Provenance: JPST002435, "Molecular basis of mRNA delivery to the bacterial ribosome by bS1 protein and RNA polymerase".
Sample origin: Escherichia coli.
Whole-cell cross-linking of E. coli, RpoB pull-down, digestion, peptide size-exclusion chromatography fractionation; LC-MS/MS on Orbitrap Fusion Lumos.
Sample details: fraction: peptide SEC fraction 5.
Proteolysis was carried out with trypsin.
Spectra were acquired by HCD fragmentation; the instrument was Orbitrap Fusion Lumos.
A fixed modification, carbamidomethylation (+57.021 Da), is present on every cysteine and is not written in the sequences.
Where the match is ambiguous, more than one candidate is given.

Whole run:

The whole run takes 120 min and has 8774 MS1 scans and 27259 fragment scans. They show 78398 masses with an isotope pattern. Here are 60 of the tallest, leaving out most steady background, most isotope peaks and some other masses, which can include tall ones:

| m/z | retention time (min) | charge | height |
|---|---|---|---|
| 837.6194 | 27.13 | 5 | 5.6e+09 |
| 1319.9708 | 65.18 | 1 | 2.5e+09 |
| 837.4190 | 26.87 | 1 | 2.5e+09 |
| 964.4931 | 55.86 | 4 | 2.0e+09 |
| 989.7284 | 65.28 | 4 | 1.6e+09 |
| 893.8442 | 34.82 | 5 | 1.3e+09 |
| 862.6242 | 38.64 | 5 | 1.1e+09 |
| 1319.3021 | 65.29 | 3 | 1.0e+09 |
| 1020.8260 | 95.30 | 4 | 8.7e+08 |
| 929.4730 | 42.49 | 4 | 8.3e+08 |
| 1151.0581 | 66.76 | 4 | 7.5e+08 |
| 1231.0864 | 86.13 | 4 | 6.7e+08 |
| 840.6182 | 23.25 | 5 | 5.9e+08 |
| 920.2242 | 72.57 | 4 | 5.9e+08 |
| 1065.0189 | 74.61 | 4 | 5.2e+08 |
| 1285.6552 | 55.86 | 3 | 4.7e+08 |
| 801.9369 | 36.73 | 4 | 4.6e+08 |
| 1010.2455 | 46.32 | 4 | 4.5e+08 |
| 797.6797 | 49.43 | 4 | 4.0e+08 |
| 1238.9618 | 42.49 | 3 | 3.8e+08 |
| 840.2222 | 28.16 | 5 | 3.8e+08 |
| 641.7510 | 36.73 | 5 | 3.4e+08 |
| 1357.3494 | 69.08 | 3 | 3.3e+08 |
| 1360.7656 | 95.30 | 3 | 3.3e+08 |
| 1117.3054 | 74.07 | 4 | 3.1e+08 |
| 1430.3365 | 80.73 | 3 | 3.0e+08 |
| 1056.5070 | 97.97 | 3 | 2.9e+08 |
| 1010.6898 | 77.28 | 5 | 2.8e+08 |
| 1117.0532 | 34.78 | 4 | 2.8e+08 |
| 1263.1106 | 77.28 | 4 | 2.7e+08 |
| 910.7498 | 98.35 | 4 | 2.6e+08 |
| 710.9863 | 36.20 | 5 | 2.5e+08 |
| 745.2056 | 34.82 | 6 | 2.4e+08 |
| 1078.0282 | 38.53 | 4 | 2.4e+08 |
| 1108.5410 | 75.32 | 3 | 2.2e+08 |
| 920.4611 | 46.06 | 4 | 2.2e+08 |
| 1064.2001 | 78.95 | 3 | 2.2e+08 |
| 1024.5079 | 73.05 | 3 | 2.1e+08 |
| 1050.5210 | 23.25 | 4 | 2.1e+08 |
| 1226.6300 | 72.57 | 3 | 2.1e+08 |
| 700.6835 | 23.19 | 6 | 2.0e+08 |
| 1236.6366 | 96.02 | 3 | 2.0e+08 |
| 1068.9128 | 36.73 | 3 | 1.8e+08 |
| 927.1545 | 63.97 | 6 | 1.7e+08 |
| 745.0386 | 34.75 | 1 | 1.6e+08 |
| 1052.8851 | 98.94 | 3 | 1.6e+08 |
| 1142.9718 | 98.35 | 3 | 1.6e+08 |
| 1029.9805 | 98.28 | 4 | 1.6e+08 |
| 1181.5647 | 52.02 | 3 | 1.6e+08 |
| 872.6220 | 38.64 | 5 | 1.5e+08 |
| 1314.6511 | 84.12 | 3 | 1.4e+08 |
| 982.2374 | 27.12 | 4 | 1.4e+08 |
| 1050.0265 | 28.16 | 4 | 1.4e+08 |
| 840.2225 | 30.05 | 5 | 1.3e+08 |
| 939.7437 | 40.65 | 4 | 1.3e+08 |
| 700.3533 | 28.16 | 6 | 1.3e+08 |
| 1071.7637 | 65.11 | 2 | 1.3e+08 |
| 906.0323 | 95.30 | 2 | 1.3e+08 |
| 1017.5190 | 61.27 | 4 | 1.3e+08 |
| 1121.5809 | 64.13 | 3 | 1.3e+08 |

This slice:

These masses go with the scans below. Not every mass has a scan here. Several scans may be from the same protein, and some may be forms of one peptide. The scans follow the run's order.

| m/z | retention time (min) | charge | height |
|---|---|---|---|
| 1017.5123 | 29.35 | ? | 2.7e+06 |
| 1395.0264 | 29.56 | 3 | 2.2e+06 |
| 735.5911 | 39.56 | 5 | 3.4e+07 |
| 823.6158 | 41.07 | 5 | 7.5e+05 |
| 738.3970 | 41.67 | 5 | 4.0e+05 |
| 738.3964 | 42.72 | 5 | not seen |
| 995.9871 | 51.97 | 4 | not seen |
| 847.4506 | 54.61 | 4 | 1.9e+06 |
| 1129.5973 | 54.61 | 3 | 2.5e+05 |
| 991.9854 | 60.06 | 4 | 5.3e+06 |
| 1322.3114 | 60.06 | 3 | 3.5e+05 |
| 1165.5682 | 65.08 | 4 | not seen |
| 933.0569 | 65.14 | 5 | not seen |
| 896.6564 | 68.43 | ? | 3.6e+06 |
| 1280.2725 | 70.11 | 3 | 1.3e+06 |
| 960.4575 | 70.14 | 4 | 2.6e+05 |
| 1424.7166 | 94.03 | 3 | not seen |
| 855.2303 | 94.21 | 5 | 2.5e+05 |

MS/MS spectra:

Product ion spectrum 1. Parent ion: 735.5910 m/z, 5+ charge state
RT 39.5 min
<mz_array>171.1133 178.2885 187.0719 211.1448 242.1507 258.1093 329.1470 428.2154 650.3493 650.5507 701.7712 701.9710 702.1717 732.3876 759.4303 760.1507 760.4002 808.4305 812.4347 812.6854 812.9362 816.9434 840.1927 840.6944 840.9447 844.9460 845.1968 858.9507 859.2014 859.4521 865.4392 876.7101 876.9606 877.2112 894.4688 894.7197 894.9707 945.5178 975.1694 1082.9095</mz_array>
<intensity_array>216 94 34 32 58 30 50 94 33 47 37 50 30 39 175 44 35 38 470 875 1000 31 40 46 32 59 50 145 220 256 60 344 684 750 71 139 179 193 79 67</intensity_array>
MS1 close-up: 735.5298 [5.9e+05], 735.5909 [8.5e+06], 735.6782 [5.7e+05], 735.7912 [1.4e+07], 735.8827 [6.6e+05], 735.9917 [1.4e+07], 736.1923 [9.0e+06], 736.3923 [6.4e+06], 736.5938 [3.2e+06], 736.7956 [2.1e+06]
Plausible peptides:
1. VAAGEPLLAQQHIEGHYQVDPSLFKPNADFLLR | low
Protein: LexA repressor (lexA, P0A7C4), if the peptide is right
Annotated peaks: 171.11 is b2, 242.15 is b3, 428.22 is b5, 759.43 is y13^2, 808.43 is y14-NH3^2, 816.94 is y14^2, 945.52 is y8, 975.17 is y25^3, 1082.91 is y28^3

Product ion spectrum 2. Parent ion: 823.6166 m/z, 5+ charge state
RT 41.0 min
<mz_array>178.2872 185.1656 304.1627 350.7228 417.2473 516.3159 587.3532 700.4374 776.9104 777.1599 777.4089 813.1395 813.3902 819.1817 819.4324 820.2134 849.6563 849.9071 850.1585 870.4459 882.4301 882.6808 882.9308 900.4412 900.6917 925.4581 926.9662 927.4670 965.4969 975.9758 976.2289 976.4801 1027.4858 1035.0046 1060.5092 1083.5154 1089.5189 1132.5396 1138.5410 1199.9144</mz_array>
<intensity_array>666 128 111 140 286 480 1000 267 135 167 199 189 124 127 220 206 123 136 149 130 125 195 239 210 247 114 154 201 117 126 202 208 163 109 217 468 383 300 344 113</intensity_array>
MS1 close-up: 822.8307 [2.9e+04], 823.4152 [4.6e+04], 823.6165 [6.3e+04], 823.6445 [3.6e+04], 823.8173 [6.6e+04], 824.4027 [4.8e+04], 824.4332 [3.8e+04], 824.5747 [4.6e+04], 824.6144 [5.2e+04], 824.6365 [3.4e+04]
Plausible peptides:
1. VIDVIHNELITHSHSSVYSENGFDRDDVSFIAVLER as its M+1 isotope | fairly high
Protein: Adenine deaminase (ade, P31441)
Annotated peaks: 185.17 is a2, 304.16 is y2, 350.72 is y6^2, 417.25 is y3, 516.32 is y4, 587.35 is y5, 700.44 is y6, 926.97 is y16^2, 927.47 is y16^2 13C, 1027.49 is b27^3, 1035.00 is y18^2, 1060.51 is b28^3, 1089.52 is b29^3, 1138.54 is b30^3, 1199.91 is b32^3

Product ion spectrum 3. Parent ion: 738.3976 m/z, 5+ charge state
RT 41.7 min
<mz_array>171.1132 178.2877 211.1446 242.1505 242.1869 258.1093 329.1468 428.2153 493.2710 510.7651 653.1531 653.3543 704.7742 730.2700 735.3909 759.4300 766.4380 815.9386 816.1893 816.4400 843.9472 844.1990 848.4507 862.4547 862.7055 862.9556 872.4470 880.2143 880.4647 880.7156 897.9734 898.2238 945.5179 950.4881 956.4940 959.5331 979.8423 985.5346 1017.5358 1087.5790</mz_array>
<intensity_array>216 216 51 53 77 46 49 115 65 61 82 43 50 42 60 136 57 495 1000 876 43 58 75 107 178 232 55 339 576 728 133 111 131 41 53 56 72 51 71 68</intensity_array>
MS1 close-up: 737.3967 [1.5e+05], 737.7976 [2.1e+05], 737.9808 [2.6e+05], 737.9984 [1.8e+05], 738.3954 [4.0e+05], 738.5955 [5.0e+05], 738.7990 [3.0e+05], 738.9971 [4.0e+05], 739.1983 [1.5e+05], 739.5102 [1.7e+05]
Plausible peptides:
1. VAAGEPLLAQQHIE(me)GHYQVDPSLFKPNADFLLR | very low
2. VAAGEPLLAQQHIEGHYQVD(me)PSLFKPNADFLLR | very low
The site of the modification is ambiguous.
Protein: LexA repressor (lexA, P0A7C4), if the peptide is right
Annotated peaks, taking the likeliest candidate: 171.11 is b2, 242.15 is b3, 428.22 is b5, 759.43 is y13^2, 872.45 is b24^3, 945.52 is y8, 979.84 is y25^3, 1017.54 is y26^3, 1087.58 is y28^3

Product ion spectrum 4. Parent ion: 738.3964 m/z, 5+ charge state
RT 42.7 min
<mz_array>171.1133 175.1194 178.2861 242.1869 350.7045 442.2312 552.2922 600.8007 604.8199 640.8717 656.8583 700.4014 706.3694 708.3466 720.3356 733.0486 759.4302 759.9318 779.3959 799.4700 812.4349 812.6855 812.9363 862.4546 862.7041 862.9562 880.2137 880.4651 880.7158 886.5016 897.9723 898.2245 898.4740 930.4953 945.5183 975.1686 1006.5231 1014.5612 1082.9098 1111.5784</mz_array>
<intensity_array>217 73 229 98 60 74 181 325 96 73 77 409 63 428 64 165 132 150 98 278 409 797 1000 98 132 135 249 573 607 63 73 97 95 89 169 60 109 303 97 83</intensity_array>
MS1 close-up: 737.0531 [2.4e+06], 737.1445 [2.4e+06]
Plausible peptides:
1. VAAGE(me)PLLAQQHIEGHYQVDPSLFKPNADFLLR | very low
Protein: LexA repressor (lexA, P0A7C4), if the peptide is right
Annotated peaks: 171.11 is b2, 175.12 is y1, 442.23 is b5, 759.43 is y13^2, 759.93 is y13^2 13C, 945.52 is y8, 975.17 is y25^3, 1082.91 is y28^3

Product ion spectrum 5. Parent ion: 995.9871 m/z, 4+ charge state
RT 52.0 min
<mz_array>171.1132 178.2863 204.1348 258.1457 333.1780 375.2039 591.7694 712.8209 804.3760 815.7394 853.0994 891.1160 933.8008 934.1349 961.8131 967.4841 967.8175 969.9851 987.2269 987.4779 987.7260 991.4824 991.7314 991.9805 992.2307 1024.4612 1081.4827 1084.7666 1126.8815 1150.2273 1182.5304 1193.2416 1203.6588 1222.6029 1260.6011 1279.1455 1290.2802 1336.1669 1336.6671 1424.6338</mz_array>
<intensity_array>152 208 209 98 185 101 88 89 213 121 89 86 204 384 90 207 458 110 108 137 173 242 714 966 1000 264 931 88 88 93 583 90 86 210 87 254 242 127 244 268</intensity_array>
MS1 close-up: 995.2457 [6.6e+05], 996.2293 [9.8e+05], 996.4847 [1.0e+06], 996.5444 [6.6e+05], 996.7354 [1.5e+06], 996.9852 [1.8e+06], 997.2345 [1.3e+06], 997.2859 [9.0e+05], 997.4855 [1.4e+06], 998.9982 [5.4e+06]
Plausible peptides:
1. IGSFEAALLAYVDRDHAPLM(ox)QEINQTGGYNDEIEGK | fairly high
Protein: ATP synthase subunit alpha (atpA, P0ABB2)
Annotated peaks: 171.11 is b2, 204.13 is y2, 258.15 is b3, 333.18 is y3, 591.77 is y11^2, 712.82 is y13^2, 804.38 is y7, 853.10 is b23^3, 891.12 is b24^3, 933.80 is b25^3, 934.13 is b25^3 13C, 967.48 is b26^3, 967.82 is b26^3 13C, 991.48 is parent-H2O^4, 991.73 is parent-NH3^4, 991.98 is parent-NH3^4 13C, 992.23 is parent-NH3^4 13C2, 1024.46 is y9, 1081.48 is y10, 1182.53 is y11, 1222.60 is b22^2, 1279.15 is b23^2, 1336.17 is b24^2, 1336.67 is b24^2 13C, 1424.63 is y13

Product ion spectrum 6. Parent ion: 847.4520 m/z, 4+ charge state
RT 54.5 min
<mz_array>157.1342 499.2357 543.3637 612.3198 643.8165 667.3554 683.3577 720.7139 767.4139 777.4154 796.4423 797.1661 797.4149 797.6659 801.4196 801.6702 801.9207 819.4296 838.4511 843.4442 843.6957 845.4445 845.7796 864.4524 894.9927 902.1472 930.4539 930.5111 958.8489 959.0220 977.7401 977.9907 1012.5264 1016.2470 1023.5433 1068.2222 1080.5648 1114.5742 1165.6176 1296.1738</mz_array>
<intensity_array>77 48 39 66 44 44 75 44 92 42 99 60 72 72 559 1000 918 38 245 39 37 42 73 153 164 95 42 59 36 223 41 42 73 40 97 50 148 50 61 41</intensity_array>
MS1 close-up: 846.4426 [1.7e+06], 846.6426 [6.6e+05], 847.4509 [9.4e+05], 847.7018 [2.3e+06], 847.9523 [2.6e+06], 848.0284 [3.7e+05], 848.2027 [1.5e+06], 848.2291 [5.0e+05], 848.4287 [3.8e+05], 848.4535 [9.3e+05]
Plausible peptides:
1. LAPACGLLGGFGLNEGALAATVSHDSHNIVVIGR | fairly high
Protein: Adenine deaminase (ade, P31441)
Annotated peaks: 157.13 is a2, 499.24 is internal-PACGL, 543.36 is y5, 612.32 is internal-PACGLL, 667.36 is y12^2, 683.36 is b7, 720.71 is y21^3, 767.41 is y14^2, 777.42 is y23^3, 796.44 is b8, 801.42 is y32^4, 801.67 is y32^4 13C, 801.92 is y32^4 13C2, 838.45 is y16^2, 845.44 is y25^3, 845.78 is y25^3 13C, 864.45 is y26^3, 894.99 is y17^2, 902.15 is y27^3, 930.51 is y18^2, 958.85 is y29^3, 959.02 is y19^2, 1023.54 is y20^2, 1068.22 is y32^3, 1080.56 is y21^2, 1114.57 is b12, 1165.62 is y23^2, 1296.17 is y26^2

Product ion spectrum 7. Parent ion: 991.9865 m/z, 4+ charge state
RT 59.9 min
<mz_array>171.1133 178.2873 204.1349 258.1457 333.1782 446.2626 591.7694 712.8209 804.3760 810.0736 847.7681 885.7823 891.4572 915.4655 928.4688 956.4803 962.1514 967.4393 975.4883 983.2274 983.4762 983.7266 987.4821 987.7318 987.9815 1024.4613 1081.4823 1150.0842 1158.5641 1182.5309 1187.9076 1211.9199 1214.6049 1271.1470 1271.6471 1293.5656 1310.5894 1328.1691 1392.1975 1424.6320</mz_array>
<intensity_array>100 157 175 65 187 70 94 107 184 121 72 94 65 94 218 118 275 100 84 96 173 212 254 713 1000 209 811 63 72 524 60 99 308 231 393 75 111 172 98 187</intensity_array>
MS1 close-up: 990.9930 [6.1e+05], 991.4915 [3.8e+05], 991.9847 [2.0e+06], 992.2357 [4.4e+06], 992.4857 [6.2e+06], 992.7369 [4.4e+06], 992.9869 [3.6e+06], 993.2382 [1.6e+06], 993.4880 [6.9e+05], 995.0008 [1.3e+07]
Relative to scan 5, this peptide measures about 16.00 Da lighter. Recurring here: that scan's y3, y7, y9, y10, y11, y11^2, y13 and y13^2. Shifted by that mass, divided by the ion's charge: that scan's b22^2 to 1214.60, b23^2 to 1271.15, b23^3 to 847.77, b24^2 to 1328.17, b24^3 to 885.78.
Plausible peptides:
1. IGSFEAALLAYVDRDHAPLMQEINQTGGYNDEIEGK | fairly high
Protein: ATP synthase subunit alpha (atpA, P0ABB2)
Annotated peaks: 171.11 is b2, 204.13 is y2, 258.15 is b3, 333.18 is y3, 446.26 is y4, 591.77 is y11^2, 712.82 is y13^2, 804.38 is y7, 810.07 is b22^3, 847.77 is b23^3, 885.78 is b24^3, 915.47 is b17^2, 928.47 is b25^3, 962.15 is b26^3, 967.44 is y8, 987.48 is parent-H2O^4, 987.73 is parent-NH3^4, 987.98 is parent-NH3^4 13C, 1024.46 is y9, 1081.48 is y10, 1150.08 is b21^2, 1182.53 is y11, 1214.60 is b22^2, 1271.15 is b23^2, 1271.65 is b23^2 13C, 1293.57 is y12-NH3, 1310.59 is y12, 1328.17 is b24^2, 1392.20 is b25^2, 1424.63 is y13

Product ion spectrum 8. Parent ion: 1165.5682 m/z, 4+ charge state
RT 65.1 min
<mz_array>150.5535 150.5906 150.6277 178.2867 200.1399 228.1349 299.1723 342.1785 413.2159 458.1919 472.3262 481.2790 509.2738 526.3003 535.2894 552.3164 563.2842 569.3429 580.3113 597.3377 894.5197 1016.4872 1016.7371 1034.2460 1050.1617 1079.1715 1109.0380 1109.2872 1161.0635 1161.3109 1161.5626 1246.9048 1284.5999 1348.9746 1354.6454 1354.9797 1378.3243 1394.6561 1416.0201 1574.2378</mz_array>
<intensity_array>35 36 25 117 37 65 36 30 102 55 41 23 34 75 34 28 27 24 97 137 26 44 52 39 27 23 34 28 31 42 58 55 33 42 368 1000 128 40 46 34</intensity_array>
Plausible peptides:
1. NLNALAPLINEFNSPQCMLCTDDRNPWEIAHEGHIDALIR as its M+1 isotope | medium
2. NLNALAPLIN(deam)EFNSPQCMLCTDDRNPWEIAHEGHIDALIR | very low
The extra dalton could be deamidation or an isotope peak.
Protein: Adenine deaminase (ade, P31441)
Annotated peaks, taking the likeliest candidate: 200.14 is a2, 228.13 is b2, 299.17 is internal-LNA, 342.18 is b3, 413.22 is b4, 472.33 is y4, 509.27 is b5-NH3, 526.30 is b5, 569.34 is y5-H2O, 580.31 is b6-NH3, 597.34 is b6, 894.52 is y8, 1161.06 is parent-NH3^4, 1161.31 is parent-NH3^4 13C, 1161.56 is parent-NH3^4 13C2, 1246.90 is y31^3, 1284.60 is y32^3, 1354.65 is y34^3, 1354.98 is y34^3 13C, 1378.32 is y35^3, 1394.66 is b24^2, 1416.02 is y36^3, 1574.24 is y26^2

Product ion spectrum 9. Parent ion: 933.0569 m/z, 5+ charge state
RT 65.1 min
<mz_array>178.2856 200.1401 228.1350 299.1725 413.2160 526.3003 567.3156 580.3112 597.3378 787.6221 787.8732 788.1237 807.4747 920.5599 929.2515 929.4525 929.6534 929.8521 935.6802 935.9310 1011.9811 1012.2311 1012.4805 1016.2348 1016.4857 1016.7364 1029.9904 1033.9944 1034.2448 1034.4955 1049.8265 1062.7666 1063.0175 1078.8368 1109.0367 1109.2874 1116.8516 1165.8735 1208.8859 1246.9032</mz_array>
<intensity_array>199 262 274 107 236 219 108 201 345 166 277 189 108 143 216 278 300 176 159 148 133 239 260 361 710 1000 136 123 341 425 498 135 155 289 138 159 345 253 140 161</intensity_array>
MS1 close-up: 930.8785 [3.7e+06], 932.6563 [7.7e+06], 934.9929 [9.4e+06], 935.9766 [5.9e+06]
Plausible peptides:
1. NLNALAPLINEFNSPQCMLCTDDRNPWEIAHEGHIDALIR as its M+3 isotope | low
2. NLNALAPLINEFN(deam)SPQCMLCTDDRNPWEIAHEGHIDALIR as its M+2 isotope | very low
3. NLNALAPLINEFNSPQCMLCTDDRN(deam)PWEIAHEGHIDALIR as its M+2 isotope | very low
4. NLNALAPLIN(deam)EFNSPQCMLCTDDRNPWEIAHEGHIDALIR as its M+2 isotope | very low
The extra dalton could be deamidation or an isotope peak.
Protein: Adenine deaminase (ade, P31441)
Annotated peaks, taking the likeliest candidate: 200.14 is a2, 228.14 is b2, 299.17 is internal-LNA, 413.22 is b4, 526.30 is b5, 567.32 is internal-PLINE, 580.31 is b6-NH3, 597.34 is b6, 807.47 is b8, 920.56 is b9, 1049.83 is y26^3, 1078.84 is y27^3, 1116.85 is y28^3, 1165.87 is y29^3, 1208.89 is y30^3, 1246.90 is y31^3

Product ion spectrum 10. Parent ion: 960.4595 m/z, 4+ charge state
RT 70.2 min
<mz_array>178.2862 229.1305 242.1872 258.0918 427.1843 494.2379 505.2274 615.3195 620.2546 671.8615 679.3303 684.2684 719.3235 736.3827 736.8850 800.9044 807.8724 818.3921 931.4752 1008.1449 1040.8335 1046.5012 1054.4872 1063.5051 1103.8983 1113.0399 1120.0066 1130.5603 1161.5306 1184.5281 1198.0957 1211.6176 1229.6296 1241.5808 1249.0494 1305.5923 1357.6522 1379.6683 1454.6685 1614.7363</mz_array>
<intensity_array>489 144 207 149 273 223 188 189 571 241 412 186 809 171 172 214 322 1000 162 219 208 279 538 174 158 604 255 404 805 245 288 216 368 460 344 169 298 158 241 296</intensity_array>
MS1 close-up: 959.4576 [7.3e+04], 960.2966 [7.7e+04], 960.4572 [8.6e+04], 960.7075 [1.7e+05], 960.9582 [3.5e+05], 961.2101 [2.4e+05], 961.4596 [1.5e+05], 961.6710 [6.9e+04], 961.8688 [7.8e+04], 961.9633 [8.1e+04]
Plausible peptides:
1. LTIGTDIDTAEVLEEMGAEHVPCPVDDIVVDEDNK | fairly high
Protein: Glyoxalase ElbB (elbB, P0ABU5)
Annotated peaks: 258.09 is internal-PC, 427.18 is internal-PVDD, 505.23 is y4, 620.25 is y5, 679.33 is y12^2, 684.27 is internal-PCPVDD, 719.32 is y6, 807.87 is y14^2, 818.39 is y7, 931.48 is y8, 1046.50 is y9, 1054.49 is y19^2, 1063.51 is b20^2, 1113.04 is b21^2, 1120.01 is y20^2, 1130.56 is b11, 1161.53 is y10, 1184.53 is y21^2, 1211.62 is b12-H2O, 1229.63 is b12, 1241.58 is b23^2, 1249.05 is y22^2, 1305.59 is y23^2, 1357.65 is y12, 1454.67 is b27^2, 1614.74 is y14

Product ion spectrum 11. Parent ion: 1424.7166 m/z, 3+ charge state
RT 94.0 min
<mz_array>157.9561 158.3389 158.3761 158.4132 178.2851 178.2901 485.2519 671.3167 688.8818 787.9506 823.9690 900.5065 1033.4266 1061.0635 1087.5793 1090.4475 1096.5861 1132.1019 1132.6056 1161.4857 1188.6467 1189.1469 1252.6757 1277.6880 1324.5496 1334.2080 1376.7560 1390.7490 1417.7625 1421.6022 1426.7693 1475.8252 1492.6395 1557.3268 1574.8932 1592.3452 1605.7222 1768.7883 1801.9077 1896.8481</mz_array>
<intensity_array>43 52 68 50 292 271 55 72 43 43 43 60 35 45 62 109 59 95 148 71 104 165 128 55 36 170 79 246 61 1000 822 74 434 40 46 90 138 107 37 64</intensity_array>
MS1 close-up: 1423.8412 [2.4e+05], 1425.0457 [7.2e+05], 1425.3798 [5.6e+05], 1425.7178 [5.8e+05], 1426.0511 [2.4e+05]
Plausible peptides:
1. KLEEHGALANTIVVVATASESAALQYLAPYAGCAMGEYFR | fairly high
Protein: ATP synthase subunit alpha (atpA, P0ABB2)
Annotated peaks: 485.25 is y3, 671.32 is y5, 688.88 is b13^2, 787.95 is b15^2, 900.51 is b18-H2O^2, 1033.43 is y8, 1061.06 is b21^2, 1087.58 is b22-H2O^2, 1090.45 is y9, 1096.59 is b22^2, 1132.10 is b23^2, 1132.61 is b23^2 13C, 1161.49 is y10, 1188.65 is b24^2, 1189.15 is b24^2 13C, 1252.68 is b25^2, 1277.69 is b12, 1324.55 is y11, 1334.21 is b26^2, 1376.76 is b13, 1390.75 is b27^2, 1417.76 is b28-NH3^2, 1421.60 is y12, 1475.83 is b14, 1492.64 is y13, 1574.89 is b15, 1605.72 is y14, 1768.79 is y15, 1896.85 is y16

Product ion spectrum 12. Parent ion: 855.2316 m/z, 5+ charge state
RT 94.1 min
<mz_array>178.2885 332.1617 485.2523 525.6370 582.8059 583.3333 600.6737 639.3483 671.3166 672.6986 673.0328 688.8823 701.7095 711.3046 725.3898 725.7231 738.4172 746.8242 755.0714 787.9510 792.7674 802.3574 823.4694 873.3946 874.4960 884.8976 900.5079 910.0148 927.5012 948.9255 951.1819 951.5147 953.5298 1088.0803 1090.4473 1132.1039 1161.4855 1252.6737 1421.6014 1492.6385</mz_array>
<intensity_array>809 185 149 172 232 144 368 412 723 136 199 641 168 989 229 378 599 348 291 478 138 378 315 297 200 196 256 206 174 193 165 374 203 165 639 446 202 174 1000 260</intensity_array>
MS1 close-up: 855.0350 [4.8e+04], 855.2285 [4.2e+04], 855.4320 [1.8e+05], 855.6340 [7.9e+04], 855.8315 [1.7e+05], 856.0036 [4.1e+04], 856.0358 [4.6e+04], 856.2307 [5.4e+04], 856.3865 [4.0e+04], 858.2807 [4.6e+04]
Same neutral mass as scan 11, at another charge and at about the same time. Shared peaks include that scan's b23^2, b25^2, y3, y5, y9, y10, y12 and y13.
Plausible peptides:
1. KLEEHGALANTIVVVATASESAALQYLAPYAGCAMGEYFR | fairly high
Protein: ATP synthase subunit alpha (atpA, P0ABB2)
Annotated peaks: 332.16 is internal-APY, 485.25 is y3, 525.64 is b15^3, 582.81 is b11^2, 639.35 is b12^2, 671.32 is y5, 688.88 is b13^2, 711.30 is y12^2, 738.42 is b14^2, 746.82 is y13^2, 755.07 is b23^3, 787.95 is b15^2, 792.77 is b24^3, 802.36 is y6, 823.47 is b16^2, 873.39 is y7, 884.90 is y15^2, 900.51 is b18-H2O^2, 927.50 is b27^3, 948.93 is y16^2, 951.18 is b28^3, 951.51 is b28^3 13C, 1088.08 is b22-NH3^2, 1090.45 is y9, 1132.10 is b23^2, 1161.49 is y10, 1252.67 is b25^2, 1421.60 is y12, 1492.64 is y13

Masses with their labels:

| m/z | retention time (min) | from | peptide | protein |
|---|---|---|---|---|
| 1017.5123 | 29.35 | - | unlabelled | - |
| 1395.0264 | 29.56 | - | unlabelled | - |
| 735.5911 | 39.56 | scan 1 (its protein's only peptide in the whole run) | VAAGEPLLAQQHIEGHYQVDPSLFKPNADFLLR (uncertain) | lexA, if the peptide is right (rests on one peptide) |
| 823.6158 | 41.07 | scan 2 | VIDVIHNELITHSHSSVYSENGFDRDDVSFIAVLER as its M+1 isotope | ade |
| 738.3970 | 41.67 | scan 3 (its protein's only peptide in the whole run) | VAAGEPLLAQQHIE(me)GHYQVDPSLFKPNADFLLR (only a guess) | lexA, if the peptide is right (rests on one peptide) |
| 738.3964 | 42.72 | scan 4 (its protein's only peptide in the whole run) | VAAGE(me)PLLAQQHIEGHYQVDPSLFKPNADFLLR (only a guess) | lexA, if the peptide is right (rests on one peptide) |
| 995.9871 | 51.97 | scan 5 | IGSFEAALLAYVDRDHAPLM(ox)QEINQTGGYNDEIEGK | atpA |
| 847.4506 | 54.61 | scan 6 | LAPACGLLGGFGLNEGALAATVSHDSHNIVVIGR | ade |
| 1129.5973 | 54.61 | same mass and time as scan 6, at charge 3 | LAPACGLLGGFGLNEGALAATVSHDSHNIVVIGR | ade |
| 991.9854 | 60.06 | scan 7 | IGSFEAALLAYVDRDHAPLMQEINQTGGYNDEIEGK | atpA |
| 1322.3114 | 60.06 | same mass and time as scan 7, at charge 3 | IGSFEAALLAYVDRDHAPLMQEINQTGGYNDEIEGK | atpA |
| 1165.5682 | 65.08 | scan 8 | NLNALAPLINEFNSPQCMLCTDDRNPWEIAHEGHIDALIR as its M+1 isotope (uncertain) | ade |
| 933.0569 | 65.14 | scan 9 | NLNALAPLINEFNSPQCMLCTDDRNPWEIAHEGHIDALIR as its M+3 isotope (uncertain) | ade |
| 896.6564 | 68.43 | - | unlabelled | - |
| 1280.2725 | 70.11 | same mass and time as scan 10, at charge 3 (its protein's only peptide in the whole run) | LTIGTDIDTAEVLEEMGAEHVPCPVDDIVVDEDNK | elbB (rests on one peptide) |
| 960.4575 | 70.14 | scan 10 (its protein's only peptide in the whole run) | LTIGTDIDTAEVLEEMGAEHVPCPVDDIVVDEDNK | elbB (rests on one peptide) |
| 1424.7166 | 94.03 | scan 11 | KLEEHGALANTIVVVATASESAALQYLAPYAGCAMGEYFR | atpA |
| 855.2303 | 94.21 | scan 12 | KLEEHGALANTIVVVATASESAALQYLAPYAGCAMGEYFR | atpA |

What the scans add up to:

- Scans 2, 6, 8 and 9: 3 peptides of Adenine deaminase (ade, P31441). These scans cover residues 263-302, 410-445 and 450-483 of its 588 residues.
- Scans 5, 7, 11 and 12: 2 peptides of ATP synthase subunit alpha (atpA, P0ABB2). These scans cover residues 211-250 and 464-499 of its 513 residues.